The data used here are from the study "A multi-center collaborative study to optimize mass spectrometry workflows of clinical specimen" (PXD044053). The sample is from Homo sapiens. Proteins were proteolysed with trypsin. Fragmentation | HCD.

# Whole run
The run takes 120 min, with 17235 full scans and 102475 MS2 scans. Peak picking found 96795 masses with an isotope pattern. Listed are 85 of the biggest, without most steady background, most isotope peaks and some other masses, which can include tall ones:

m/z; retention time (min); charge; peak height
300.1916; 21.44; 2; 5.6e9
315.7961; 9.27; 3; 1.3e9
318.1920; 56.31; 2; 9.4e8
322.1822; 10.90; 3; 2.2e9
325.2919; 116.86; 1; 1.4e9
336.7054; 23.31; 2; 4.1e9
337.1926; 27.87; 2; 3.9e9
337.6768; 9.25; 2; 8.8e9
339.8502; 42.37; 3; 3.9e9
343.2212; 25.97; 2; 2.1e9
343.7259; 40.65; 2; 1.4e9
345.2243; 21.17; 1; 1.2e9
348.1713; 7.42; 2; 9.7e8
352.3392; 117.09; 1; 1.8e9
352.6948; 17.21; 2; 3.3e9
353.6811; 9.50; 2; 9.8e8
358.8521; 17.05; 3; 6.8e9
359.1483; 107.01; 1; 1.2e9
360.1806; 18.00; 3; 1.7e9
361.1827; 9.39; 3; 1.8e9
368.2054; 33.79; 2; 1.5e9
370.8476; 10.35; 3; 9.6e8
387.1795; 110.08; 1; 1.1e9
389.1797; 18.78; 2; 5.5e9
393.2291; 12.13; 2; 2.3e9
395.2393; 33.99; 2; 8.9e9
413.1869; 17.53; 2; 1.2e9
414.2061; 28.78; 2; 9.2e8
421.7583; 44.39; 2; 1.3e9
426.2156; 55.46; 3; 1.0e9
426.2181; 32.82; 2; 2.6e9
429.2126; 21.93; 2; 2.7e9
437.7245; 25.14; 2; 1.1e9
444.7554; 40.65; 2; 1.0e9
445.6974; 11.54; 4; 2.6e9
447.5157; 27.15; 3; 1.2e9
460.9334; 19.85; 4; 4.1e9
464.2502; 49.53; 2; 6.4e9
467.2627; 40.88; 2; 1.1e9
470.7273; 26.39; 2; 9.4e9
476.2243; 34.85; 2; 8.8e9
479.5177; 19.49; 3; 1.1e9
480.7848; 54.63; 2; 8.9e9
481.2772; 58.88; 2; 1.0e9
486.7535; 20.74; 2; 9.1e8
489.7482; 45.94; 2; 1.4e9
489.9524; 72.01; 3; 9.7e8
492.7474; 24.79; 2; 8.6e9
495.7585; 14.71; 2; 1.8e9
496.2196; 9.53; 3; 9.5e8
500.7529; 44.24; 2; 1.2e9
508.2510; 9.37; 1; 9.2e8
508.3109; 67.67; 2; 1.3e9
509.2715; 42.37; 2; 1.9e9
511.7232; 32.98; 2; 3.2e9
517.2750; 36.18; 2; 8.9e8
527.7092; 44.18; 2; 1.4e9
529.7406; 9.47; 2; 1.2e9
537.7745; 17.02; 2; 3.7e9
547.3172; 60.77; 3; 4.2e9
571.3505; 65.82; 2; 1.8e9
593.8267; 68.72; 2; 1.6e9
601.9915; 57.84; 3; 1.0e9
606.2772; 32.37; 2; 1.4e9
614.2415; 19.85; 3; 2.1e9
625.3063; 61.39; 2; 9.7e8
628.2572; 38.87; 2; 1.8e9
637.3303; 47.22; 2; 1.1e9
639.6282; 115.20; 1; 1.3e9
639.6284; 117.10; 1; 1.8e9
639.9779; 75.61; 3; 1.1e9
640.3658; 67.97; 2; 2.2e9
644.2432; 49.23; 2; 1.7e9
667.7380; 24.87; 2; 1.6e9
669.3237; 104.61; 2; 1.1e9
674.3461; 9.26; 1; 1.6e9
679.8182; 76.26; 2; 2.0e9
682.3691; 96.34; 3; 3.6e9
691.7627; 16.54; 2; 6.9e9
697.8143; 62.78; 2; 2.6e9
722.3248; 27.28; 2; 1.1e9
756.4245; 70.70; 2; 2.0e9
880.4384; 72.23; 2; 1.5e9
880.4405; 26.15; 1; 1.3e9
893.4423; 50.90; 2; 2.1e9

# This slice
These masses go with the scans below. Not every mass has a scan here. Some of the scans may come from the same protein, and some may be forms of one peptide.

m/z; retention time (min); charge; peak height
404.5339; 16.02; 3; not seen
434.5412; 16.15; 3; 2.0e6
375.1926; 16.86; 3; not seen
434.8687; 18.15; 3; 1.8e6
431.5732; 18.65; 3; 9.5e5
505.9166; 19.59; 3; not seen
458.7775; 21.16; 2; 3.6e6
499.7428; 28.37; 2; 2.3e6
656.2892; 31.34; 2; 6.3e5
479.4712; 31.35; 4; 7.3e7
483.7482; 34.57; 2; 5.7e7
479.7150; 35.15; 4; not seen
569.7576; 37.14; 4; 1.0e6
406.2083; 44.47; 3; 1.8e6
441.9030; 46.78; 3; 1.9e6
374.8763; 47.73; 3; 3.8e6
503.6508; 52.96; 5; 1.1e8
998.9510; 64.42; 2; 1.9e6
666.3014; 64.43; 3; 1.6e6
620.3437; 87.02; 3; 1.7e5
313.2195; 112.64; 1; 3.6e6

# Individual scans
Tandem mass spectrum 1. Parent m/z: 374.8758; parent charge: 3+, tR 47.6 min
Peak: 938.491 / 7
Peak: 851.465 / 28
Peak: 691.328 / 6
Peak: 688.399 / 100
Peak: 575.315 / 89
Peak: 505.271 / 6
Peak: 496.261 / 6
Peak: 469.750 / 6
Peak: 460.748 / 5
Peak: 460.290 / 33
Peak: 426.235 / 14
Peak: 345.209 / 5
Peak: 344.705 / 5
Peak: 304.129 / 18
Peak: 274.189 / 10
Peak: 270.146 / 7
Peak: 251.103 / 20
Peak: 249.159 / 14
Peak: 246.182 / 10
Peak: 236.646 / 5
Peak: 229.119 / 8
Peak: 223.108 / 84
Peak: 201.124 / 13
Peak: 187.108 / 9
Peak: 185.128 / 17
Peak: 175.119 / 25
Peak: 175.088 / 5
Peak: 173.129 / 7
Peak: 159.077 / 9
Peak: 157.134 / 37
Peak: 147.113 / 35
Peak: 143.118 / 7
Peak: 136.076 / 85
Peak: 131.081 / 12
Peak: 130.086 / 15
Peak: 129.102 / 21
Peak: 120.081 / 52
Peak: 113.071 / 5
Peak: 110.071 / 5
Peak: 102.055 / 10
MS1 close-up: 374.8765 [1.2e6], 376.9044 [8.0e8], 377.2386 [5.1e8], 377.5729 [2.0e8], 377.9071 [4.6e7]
Fragment annotation:
175.12 → y1
274.19 → y2
460.29 → y3
575.32 → y4
688.40 → y5
344.71 → y5(2+)
851.47 → y6
426.24 → y6(2+)
938.49 → y7
469.75 → y7(2+)
505.27 → y8(2+)
185.13 → b2
460.75 → y7-H2O(2+)
496.26 → y8-H2O(2+)
157.13 → a2
131.08 → int AS-CO
159.08 → int AS
201.12 → int LD-CO
223.11 → int SY-CO
229.12 → int LD
251.10 → int SY
136.08 → imm. Y
Likeliest peptide: LASYLDK[Carboxymethyl]VR - 75%; alternatively other - 25%
From: Keratin, type I cytoskeletal 10 (KRT10, P13645) (or a close relative), if the peptide is right

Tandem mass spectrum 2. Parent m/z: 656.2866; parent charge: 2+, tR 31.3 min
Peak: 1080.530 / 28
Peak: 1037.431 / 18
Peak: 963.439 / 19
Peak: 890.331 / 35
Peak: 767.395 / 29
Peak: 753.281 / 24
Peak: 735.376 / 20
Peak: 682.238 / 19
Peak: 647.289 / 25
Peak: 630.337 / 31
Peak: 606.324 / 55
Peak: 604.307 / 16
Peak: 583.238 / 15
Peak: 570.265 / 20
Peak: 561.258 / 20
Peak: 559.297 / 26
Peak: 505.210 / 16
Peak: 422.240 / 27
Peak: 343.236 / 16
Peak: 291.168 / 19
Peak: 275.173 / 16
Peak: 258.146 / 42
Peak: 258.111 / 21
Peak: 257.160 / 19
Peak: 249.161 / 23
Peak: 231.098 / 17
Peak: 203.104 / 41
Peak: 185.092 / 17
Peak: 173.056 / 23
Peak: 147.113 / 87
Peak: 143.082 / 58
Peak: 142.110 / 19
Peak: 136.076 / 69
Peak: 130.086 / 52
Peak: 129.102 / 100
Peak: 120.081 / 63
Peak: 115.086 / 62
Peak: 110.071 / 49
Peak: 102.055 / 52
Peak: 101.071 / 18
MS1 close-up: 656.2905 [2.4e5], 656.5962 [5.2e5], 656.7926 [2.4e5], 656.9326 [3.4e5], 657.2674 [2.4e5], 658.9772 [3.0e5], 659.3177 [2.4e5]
Fragment annotation:
147.11 → y1
275.17 → y2
422.24 → y3
559.30 → y4
630.34 → y5
767.40 → y6
570.27 → y9(2+)
173.06 → b2
682.24 → b6
753.28 → b7
890.33 → b8
583.24 → b10(2+)
129.10 → y1-H2O
130.09 → y1-NH3
257.16 → y2-H2O
258.15 → y2-NH3
561.26 → y9-H2O(2+)
647.29 → p-H2O(2+)
101.07 → imm. Q
102.06 → imm. E
110.07 → imm. H
120.08 → imm. F
Likeliest peptide: GDENEHAHFQK - 99%
From: Amyloid-beta precursor protein (APP, P05067)

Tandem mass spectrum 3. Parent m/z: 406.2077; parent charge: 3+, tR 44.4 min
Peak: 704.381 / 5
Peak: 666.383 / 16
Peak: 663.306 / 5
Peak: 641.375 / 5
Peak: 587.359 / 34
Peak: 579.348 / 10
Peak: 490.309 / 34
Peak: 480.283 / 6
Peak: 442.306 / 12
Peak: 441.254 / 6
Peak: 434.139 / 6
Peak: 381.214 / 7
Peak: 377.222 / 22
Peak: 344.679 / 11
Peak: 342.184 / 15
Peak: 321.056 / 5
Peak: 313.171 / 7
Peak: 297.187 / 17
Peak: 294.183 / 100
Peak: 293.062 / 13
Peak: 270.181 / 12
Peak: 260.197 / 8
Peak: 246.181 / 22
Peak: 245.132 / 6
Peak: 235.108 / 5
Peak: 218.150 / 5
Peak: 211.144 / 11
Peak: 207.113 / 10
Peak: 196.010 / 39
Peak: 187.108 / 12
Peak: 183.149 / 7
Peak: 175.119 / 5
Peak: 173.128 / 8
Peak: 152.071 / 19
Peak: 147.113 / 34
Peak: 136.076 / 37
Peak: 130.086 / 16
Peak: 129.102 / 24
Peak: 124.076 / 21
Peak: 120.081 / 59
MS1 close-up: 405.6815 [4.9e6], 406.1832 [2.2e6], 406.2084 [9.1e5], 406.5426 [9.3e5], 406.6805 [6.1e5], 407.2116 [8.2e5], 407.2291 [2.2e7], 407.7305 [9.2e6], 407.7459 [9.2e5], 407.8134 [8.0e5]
Fragment annotation:
147.11 → y1
260.20 → y2
704.38 → y6
129.10 → y1-H2O
130.09 → y1-NH3
136.08 → imm. Y
Likeliest peptide: YYK[Carboxymethyl]TIDDLK - 40%; alternatively other - 60%
From: Keratin, type I cytoskeletal 10 (KRT10, P13645) (or a close relative), if the peptide is right

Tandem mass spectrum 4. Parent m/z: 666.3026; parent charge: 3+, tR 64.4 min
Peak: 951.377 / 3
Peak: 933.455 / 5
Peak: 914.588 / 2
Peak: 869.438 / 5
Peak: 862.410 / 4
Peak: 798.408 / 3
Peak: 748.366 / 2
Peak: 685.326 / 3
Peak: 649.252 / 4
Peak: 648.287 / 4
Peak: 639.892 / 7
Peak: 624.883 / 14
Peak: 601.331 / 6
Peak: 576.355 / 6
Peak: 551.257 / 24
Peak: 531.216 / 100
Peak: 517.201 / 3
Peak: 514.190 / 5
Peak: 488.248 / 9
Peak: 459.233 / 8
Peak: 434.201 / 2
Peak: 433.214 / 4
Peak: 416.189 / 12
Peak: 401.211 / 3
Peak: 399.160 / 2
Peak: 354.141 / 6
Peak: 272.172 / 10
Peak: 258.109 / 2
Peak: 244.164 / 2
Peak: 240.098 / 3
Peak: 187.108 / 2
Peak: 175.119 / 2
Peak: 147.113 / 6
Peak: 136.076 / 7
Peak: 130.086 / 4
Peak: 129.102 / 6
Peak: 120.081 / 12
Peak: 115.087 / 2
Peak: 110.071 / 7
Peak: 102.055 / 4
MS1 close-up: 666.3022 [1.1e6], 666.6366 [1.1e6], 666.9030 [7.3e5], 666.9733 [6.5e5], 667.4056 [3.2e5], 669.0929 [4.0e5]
Fragment annotation:
175.12 → y1
272.17 → y2
401.21 → y3
488.25 → y4
601.33 → y5
748.37 → y6
862.41 → y7
933.46 → y8
258.11 → b2
951.38 → b8
798.41 → y7-CH4SO
240.10 → b2-H2O
354.14 → b3-H2O
517.20 → b4-H2O
102.06 → a1
136.08 → imm. Y
Likeliest peptide: EQNYSDDVLANM[Oxidation]ISEPR - 99%
From: Amyloid-beta precursor protein (APP, P05067)

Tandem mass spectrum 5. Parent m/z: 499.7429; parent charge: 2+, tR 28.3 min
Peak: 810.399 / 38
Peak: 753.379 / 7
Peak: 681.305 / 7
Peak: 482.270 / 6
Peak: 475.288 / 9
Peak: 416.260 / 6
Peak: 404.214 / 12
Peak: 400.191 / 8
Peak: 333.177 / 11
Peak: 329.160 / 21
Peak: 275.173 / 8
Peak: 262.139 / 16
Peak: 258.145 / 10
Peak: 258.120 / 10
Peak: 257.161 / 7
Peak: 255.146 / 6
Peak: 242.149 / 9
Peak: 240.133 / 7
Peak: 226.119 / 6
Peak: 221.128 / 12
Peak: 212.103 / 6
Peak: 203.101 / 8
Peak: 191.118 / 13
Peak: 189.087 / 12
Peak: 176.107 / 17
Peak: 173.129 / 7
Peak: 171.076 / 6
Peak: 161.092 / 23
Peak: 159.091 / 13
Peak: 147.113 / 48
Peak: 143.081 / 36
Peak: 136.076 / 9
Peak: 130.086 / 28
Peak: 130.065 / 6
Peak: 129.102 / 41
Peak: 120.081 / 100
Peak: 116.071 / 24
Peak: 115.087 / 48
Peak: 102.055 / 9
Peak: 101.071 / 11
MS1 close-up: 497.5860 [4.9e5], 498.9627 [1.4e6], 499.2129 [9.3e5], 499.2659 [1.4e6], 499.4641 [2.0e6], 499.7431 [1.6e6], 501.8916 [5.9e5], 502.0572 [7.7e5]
Fragment annotation:
147.11 → y1
753.38 → y6
810.40 → y7
189.09 → b2
129.10 → y1-H2O
130.09 → y1-NH3
171.08 → b2-H2O
161.09 → a2
159.09 → imm. W
Likeliest peptide: STGSW[Dioxidation]STLK - 35%; alternatively other - 65%
From: Complement factor B (CFB, P00751), if the peptide is right

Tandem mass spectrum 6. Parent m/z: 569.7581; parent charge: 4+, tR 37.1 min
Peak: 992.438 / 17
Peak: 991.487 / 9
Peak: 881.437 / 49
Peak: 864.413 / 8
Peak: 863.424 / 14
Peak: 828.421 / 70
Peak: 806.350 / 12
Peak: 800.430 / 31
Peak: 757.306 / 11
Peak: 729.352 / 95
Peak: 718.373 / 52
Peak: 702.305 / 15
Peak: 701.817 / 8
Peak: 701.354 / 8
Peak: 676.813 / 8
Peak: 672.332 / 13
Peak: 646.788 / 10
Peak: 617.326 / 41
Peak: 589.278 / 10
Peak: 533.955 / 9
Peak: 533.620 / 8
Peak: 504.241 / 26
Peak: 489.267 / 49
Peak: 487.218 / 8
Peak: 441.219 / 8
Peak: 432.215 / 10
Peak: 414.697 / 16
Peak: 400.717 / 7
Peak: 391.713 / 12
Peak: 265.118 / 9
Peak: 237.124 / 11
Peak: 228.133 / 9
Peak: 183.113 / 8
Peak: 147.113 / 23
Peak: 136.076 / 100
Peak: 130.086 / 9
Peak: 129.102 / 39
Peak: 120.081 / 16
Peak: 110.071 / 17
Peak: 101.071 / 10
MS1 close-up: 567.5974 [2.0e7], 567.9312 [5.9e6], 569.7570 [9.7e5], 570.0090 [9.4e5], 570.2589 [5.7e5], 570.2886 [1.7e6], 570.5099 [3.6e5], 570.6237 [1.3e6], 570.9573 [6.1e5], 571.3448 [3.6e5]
Fragment annotation:
147.11 → y1
489.27 → y5
806.35 → y8
992.44 → y9
589.28 → y11(2+)
646.79 → y12(2+)
228.13 → b2
757.31 → b6
129.10 → y1-H2O
130.09 → y1-NH3
701.82 → y13-H2O(2+)
702.31 → y13-NH3(2+)
101.07 → imm. Q
110.07 → imm. H
Likeliest peptide: LNM[Oxidation]HMNVQN[Deamidated]GKWDSDPSGTK - 45%; alternatively LNMHM[Oxidation]NVQN[Deamidated]GKWDSDPSGTK - 40%; alternatively other - 15%
The peaks do not settle the modification site.
From: Amyloid-beta precursor protein (APP, P05067)

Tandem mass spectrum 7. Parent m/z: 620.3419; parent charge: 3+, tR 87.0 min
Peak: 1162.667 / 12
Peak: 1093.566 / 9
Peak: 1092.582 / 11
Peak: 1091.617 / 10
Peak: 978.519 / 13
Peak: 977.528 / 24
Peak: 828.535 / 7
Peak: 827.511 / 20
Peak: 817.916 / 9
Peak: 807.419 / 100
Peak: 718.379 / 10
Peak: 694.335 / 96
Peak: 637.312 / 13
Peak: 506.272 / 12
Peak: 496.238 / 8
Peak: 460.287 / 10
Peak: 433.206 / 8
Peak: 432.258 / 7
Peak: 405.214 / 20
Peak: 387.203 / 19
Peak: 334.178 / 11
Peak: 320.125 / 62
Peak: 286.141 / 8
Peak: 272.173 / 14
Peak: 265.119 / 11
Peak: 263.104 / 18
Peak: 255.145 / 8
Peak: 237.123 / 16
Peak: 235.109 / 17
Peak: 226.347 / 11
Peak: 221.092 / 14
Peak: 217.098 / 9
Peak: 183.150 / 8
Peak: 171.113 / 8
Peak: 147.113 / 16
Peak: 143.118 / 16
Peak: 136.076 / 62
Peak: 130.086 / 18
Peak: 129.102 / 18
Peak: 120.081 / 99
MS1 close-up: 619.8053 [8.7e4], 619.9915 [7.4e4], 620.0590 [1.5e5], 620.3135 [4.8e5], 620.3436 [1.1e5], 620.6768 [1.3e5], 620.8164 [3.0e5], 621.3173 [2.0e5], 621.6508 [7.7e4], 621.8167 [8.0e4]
Fragment annotation:
147.11 → y1
432.26 → y3
827.51 → y6
1091.62 → y8
1162.67 → y9
221.09 → b2
334.18 → b3
807.42 → b13(2+)
129.10 → y1-H2O
130.09 → y1-NH3
433.21 → int ATYP
136.08 → imm. Y
Likeliest peptide: YGLVTYATYPK[Carbamidomethyl]IWVK - 70%; alternatively other - 30%
From: Complement factor B (CFB, P00751), if the peptide is right

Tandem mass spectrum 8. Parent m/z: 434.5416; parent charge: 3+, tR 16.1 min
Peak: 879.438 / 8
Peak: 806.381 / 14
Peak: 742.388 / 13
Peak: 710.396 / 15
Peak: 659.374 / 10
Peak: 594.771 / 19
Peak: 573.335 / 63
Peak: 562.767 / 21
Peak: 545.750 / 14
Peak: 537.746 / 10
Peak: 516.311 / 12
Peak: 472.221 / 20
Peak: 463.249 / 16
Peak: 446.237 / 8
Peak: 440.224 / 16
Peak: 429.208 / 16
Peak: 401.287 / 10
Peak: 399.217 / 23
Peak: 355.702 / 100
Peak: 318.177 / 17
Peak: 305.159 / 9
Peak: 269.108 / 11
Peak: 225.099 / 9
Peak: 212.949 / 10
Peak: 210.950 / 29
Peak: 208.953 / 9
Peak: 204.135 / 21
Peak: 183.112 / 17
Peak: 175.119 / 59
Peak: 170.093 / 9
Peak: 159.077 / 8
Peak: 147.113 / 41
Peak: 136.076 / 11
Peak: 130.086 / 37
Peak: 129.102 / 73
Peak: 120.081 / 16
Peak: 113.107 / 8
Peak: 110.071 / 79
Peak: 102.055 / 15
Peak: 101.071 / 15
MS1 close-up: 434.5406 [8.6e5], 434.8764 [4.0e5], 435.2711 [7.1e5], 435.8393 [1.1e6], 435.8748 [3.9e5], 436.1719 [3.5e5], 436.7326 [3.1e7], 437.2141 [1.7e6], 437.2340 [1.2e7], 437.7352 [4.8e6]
Fragment annotation:
147.11 → y1
204.14 → y2
318.18 → y3
446.24 → y4
806.38 → y7
472.22 → y8(2+)
537.75 → y9(2+)
594.77 → y10(2+)
129.10 → y1-H2O
130.09 → y1-NH3
429.21 → y4-NH3
742.39 → y7-CH4SO
879.44 → y8-CH4SO
440.22 → y8-CH4SO(2+)
562.77 → y10-CH4SO(2+)
101.07 → imm. Q
110.07 → imm. H
Likeliest peptide: LNMHM[Oxidation]NVQNGK - 98%
From: Amyloid-beta precursor protein (APP, P05067)

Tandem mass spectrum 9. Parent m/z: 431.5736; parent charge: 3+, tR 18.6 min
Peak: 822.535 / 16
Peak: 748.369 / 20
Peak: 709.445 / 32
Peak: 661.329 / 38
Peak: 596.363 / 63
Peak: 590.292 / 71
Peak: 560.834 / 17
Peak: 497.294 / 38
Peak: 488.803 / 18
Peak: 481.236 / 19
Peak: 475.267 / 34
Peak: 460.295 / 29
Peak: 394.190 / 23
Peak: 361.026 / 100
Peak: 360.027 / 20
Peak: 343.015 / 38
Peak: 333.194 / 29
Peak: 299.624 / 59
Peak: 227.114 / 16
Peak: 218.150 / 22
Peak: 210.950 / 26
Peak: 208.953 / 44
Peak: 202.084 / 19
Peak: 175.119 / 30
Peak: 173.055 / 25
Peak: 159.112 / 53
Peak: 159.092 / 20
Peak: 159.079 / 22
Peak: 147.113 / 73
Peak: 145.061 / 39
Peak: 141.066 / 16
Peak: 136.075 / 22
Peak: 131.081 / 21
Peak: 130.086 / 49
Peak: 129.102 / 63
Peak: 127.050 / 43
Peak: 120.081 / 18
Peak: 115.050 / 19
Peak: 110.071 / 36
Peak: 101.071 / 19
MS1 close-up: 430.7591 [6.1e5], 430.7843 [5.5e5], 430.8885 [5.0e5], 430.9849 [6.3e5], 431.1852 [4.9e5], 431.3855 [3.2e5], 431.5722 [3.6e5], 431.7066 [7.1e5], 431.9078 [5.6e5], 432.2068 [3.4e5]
Fragment annotation:
175.12 → y1
497.29 → y3
596.36 → y4
709.45 → y5
822.54 → y6
460.30 → y7(2+)
488.80 → y8(2+)
560.83 → y10(2+)
173.06 → b2
145.06 → a2
202.08 → int SGG
110.07 → imm. H
Likeliest peptide: GDSGGPLIVHK[Carbamidomethyl]R - 45%; alternatively GDSGGPLIVH[Carbamidomethyl]KR - 30%; alternatively other - 25%
The peaks do not settle the modification site.
From: Complement factor B (CFB, P00751), if the peptide is right

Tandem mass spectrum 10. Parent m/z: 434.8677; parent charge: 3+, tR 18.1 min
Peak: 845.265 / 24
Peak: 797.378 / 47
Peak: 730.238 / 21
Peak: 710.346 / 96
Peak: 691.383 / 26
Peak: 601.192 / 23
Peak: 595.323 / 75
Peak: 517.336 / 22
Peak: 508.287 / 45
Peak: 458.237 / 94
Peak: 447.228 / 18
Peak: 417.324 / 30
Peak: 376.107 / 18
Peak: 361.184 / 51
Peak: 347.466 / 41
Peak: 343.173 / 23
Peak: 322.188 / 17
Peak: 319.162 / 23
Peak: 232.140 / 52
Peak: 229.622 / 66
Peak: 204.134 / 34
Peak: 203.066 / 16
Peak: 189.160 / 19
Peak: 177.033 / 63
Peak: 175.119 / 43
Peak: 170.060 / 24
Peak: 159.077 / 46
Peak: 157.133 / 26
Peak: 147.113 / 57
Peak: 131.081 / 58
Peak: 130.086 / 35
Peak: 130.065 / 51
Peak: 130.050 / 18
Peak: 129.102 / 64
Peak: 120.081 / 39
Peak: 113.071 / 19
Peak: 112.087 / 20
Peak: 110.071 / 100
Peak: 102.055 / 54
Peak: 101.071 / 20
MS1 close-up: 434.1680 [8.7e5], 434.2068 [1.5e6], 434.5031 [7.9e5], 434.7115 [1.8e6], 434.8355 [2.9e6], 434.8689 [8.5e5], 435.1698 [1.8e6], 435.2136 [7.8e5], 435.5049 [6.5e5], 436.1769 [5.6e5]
Fragment annotation:
147.11 → y1
204.13 → y2
319.16 → y3
447.23 → y4
129.10 → y1-H2O
130.09 → y1-NH3
101.07 → imm. Q
110.07 → imm. H
Likeliest peptide: LNMHM[Oxidation]NVQN[Deamidated]GK - 35%; alternatively LNM[Oxidation]HMNVQN[Deamidated]GK - 25%; alternatively other - 40%
The peaks do not settle the modification site.
From: Amyloid-beta precursor protein (APP, P05067), if the peptide is right

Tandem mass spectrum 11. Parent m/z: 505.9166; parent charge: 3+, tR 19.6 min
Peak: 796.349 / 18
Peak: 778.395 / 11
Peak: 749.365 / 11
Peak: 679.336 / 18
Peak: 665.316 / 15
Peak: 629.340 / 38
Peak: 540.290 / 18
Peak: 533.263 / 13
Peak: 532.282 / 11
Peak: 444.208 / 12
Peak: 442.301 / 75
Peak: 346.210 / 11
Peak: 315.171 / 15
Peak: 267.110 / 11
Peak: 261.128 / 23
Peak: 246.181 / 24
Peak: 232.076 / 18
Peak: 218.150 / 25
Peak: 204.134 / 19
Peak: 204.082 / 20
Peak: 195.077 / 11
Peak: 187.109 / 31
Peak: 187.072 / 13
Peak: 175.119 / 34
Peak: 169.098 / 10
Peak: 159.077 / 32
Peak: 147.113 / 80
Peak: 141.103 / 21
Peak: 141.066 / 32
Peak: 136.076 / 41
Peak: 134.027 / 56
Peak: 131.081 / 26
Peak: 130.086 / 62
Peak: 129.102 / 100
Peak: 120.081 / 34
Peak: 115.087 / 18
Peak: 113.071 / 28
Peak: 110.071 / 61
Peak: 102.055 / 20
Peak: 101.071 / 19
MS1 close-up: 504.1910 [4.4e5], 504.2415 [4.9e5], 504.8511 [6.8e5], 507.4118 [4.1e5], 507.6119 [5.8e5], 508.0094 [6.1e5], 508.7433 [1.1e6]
Fragment annotation:
147.11 → y1
218.15 → y2
346.21 → y3
532.28 → y4
629.34 → y5
315.17 → y5(2+)
540.29 → y8(2+)
679.34 → y10(2+)
159.08 → b2
444.21 → b7(2+)
129.10 → y1-H2O
130.09 → y1-NH3
141.07 → b2-H2O
131.08 → a2
101.07 → imm. Q
110.07 → imm. H
136.08 → imm. Y
Likeliest peptide: GTDYHK[Carbamidomethyl]QPWQAK - 50%; alternatively GTDYH[Carbamidomethyl]KQPWQAK - 20%; alternatively other - 30%
The peaks do not settle the modification site.
From: Complement factor B (CFB, P00751), if the peptide is right

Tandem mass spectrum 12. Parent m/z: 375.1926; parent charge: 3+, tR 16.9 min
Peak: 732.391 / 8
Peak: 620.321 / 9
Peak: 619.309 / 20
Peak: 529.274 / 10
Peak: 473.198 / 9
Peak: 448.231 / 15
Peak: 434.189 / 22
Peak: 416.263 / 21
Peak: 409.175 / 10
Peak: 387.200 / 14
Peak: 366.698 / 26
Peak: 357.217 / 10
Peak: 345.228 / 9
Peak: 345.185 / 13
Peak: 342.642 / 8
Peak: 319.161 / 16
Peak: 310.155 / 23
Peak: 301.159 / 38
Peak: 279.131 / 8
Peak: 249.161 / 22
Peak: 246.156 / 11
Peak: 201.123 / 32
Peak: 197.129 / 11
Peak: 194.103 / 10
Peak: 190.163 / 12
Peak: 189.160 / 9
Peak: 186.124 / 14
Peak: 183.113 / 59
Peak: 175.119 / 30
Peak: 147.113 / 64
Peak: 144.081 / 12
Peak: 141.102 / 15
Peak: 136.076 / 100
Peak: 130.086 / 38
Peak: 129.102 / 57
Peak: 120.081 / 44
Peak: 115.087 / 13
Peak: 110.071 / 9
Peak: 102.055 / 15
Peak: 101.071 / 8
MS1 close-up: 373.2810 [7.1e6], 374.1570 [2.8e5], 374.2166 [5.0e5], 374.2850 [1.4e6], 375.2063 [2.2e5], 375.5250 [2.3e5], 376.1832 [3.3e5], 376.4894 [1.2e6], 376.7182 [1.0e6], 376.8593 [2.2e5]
Fragment annotation:
147.11 → y1
319.16 → y3
619.31 → y5
310.16 → y5(2+)
732.39 → y6
366.70 → y6(2+)
448.23 → y7(2+)
129.10 → y1-H2O
130.09 → y1-NH3
102.06 → a1
201.12 → a2
473.20 → int K[Carboxymethyl]NGD
136.08 → imm. Y
Likeliest peptide: EVYIK[Carboxymethyl]NGDK - 65%; alternatively other - 35%
From: Complement factor B (CFB, P00751), if the peptide is right

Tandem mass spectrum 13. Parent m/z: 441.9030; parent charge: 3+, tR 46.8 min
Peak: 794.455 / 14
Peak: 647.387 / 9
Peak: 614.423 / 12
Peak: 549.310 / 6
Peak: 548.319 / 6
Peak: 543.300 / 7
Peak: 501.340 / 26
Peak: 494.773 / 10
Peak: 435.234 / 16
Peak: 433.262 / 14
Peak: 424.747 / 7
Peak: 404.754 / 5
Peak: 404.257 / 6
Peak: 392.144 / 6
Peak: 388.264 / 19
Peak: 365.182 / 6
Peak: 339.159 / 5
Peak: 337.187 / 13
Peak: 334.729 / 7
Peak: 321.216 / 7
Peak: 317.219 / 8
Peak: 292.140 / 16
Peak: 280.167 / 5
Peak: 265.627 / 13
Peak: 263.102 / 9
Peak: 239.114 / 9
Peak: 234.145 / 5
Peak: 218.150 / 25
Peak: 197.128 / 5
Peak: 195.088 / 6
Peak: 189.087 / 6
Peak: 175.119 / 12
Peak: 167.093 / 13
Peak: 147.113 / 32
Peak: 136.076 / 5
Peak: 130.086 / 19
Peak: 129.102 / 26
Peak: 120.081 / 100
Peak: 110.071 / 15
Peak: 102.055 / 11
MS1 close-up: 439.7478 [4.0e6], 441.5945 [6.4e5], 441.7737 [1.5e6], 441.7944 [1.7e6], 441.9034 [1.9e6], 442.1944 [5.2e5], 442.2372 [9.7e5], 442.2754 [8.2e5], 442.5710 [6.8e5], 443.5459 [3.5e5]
Fragment annotation:
175.12 → y1
435.23 → y3
548.32 → y4
647.39 → y5
794.46 → y6
494.77 → y7(2+)
543.30 → y8(2+)
239.11 → b2
265.63 → b4(2+)
339.16 → b5(2+)
292.14 → int PH[Carbamidomethyl]
110.07 → imm. H
120.08 → imm. F
136.08 → imm. Y
Likeliest peptide: THPH[Carbamidomethyl]FVIPYR - 90%
From: Amyloid-beta precursor protein (APP, P05067)

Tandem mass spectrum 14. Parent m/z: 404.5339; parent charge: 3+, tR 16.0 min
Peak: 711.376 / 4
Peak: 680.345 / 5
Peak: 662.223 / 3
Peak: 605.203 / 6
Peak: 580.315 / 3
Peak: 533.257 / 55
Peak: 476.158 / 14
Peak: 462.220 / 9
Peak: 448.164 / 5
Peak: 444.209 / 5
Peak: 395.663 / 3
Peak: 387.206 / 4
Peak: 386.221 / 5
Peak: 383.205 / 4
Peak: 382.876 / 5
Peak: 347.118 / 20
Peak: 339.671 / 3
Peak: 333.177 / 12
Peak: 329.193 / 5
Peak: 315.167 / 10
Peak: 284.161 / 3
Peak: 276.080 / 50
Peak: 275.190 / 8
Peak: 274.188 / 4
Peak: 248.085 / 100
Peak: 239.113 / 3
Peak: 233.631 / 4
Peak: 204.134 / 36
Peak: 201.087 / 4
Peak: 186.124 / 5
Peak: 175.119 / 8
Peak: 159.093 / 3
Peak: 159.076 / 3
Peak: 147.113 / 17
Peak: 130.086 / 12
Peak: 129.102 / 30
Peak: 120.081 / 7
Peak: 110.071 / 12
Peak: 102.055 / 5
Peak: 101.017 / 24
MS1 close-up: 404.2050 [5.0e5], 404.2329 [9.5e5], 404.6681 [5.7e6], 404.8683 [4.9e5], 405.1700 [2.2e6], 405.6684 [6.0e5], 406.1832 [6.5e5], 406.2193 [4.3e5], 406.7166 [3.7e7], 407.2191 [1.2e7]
Fragment annotation:
175.12 → y1
329.19 → y3-CH4SO
102.06 → imm. E
110.07 → imm. H
Likeliest peptide: [Gln->pyro-Glu]-QQLVETHM[Oxidation]AR - 40%; alternatively TFLSSPM[Oxidation]EVGK - 5%; alternatively other - 55%
More than one sequence is compatible with the scan.
From: Amyloid-beta precursor protein (APP, P05067), if the peptide is right

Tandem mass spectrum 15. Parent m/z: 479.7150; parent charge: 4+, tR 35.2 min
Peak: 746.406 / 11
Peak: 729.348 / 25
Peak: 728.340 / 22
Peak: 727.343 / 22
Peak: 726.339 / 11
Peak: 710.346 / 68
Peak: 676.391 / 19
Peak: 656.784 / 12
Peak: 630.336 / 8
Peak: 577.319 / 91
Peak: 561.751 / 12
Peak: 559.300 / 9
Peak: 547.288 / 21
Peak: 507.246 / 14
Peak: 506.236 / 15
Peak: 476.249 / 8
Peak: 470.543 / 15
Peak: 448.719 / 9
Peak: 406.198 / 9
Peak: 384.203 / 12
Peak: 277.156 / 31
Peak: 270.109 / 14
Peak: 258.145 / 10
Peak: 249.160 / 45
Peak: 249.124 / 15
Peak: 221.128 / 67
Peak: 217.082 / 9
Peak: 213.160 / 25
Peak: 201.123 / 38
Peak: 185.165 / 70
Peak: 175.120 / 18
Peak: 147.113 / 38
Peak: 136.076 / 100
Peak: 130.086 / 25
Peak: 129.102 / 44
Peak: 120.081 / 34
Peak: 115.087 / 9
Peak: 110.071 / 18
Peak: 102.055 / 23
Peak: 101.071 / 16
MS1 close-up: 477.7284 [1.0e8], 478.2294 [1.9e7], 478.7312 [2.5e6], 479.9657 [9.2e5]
Against scan 2, this peptide measures about 604.27 Da heavier. Recurring here: that scan's y1, y4 and y5.
Fragment annotation:
147.11 → y1
559.30 → y4
630.34 → y5
384.20 → y6(2+)
448.72 → y7(2+)
506.24 → y8(2+)
656.78 → y11(2+)
470.54 → y12(3+)
277.16 → b2
406.20 → b3
507.25 → b4
129.10 → y1-H2O
130.09 → y1-NH3
258.15 → y2-NH3
561.75 → y9-H2O(2+)
249.16 → a2
270.11 → int PGD
101.07 → imm. Q
102.06 → imm. E
110.07 → imm. H
120.08 → imm. F
136.08 → imm. Y
Likeliest peptide: YLETPGDEN[Deamidated]EHAHFQK - 98%
From: Amyloid-beta precursor protein (APP, P05067)

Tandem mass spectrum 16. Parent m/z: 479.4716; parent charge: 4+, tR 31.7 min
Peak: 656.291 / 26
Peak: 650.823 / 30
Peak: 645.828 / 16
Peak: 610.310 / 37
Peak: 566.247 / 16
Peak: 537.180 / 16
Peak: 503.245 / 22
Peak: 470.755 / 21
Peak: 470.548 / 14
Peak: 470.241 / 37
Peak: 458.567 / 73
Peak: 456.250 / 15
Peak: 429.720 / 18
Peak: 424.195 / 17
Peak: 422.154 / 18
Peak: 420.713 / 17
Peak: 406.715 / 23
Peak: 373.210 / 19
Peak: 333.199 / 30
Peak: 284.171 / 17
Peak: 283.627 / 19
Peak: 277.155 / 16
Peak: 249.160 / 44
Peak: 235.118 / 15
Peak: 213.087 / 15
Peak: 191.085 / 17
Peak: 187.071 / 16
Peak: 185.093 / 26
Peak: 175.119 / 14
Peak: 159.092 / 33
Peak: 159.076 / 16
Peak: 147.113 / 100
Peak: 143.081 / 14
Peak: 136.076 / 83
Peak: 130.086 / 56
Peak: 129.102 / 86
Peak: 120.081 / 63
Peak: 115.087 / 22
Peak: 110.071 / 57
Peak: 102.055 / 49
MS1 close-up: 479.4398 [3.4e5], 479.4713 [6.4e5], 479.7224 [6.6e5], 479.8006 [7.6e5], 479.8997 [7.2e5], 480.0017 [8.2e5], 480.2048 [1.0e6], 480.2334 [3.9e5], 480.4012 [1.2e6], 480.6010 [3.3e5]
Compared with scan 15, this peptide measures about 0.97 Da lighter. The peaks in common include scan 15's b2 and y1. Shifted by that mass, divided by the ion's charge: scan 15's y11(2+) to 656.29.
Fragment annotation:
147.11 → y1
656.29 → y11(2+)
277.16 → b2
129.10 → y1-H2O
130.09 → y1-NH3
249.16 → a2
102.06 → imm. E
110.07 → imm. H
120.08 → imm. F
136.08 → imm. Y
Likeliest peptide: YLETPGDENEHAHFQK - 60%; alternatively other - 40%
From: Amyloid-beta precursor protein (APP, P05067), if the peptide is right

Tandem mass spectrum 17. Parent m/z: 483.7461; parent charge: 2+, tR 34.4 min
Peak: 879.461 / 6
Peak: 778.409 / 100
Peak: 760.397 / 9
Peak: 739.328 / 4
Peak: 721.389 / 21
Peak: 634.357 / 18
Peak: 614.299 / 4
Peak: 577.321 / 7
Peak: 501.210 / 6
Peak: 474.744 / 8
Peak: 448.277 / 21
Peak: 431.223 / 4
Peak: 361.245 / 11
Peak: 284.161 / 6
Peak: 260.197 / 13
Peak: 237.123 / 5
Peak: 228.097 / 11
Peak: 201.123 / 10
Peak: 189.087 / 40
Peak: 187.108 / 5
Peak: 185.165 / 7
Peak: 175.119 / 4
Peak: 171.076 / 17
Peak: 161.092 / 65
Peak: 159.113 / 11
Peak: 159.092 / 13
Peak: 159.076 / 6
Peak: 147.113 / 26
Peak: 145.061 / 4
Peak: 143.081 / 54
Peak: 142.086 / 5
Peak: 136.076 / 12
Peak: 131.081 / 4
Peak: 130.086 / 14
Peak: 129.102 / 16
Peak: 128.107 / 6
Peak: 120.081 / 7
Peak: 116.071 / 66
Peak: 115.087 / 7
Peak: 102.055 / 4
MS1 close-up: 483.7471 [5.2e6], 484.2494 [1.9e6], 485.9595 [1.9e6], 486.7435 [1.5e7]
Fragment annotation:
147.11 → y1
260.20 → y2
361.25 → y3
448.28 → y4
634.36 → y5
721.39 → y6
778.41 → y7
879.46 → y8
189.09 → b2
129.10 → y1-H2O
130.09 → y1-NH3
760.40 → y7-H2O
431.22 → y8-H2O(2+)
171.08 → b2-H2O
228.10 → b3-H2O
501.21 → b5-H2O
161.09 → a2
474.74 → p-H2O(2+)
131.08 → int TG-CO
145.06 → int GS
159.08 → int TG
159.09 → imm. W
Likeliest peptide: STGSWSTLK - 99%
From: Complement factor B (CFB, P00751)

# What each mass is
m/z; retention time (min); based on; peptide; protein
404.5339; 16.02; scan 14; [Gln->pyro-Glu]-QQLVETHM[Oxidation]AR (only a guess); APP, if the peptide is right
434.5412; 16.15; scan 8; LNMHM[Oxidation]NVQNGK; APP
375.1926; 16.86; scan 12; EVYIK[Carboxymethyl]NGDK (uncertain); CFB, if the peptide is right
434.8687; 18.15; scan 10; LNMHM[Oxidation]NVQN[Deamidated]GK (only a guess); APP, if the peptide is right
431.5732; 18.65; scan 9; GDSGGPLIVHK[Carbamidomethyl]R (only a guess); CFB, if the peptide is right
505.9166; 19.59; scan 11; GTDYHK[Carbamidomethyl]QPWQAK (uncertain); CFB, if the peptide is right
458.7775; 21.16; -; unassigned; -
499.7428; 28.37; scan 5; STGSW[Dioxidation]STLK (only a guess); CFB, if the peptide is right
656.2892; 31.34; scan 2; GDENEHAHFQK; APP
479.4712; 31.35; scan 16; YLETPGDENEHAHFQK (uncertain); APP, if the peptide is right
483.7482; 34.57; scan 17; STGSWSTLK; CFB
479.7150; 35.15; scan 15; YLETPGDEN[Deamidated]EHAHFQK; APP
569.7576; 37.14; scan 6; LNM[Oxidation]HMNVQN[Deamidated]GKWDSDPSGTK (site uncertain); APP
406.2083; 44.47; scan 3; YYK[Carboxymethyl]TIDDLK (only a guess); KRT10 (or a close relative), if the peptide is right
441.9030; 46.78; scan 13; THPH[Carbamidomethyl]FVIPYR; APP
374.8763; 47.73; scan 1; LASYLDK[Carboxymethyl]VR (uncertain); KRT10 (or a close relative), if the peptide is right
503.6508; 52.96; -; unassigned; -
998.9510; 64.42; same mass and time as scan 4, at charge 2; EQNYSDDVLANM[Oxidation]ISEPR; APP
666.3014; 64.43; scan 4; EQNYSDDVLANM[Oxidation]ISEPR; APP
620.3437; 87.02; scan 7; YGLVTYATYPK[Carbamidomethyl]IWVK (uncertain); CFB, if the peptide is right
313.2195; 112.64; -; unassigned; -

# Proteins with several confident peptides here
- Scans 2, 4, 6, 8, 13 and 15: 6 peptides of Amyloid-beta precursor protein (APP, P05067). These scans cover residues 41-60, 107-116, 378-393 and 569-585 of its 770 residues. Scans 10, 14 and 16 may belong here too.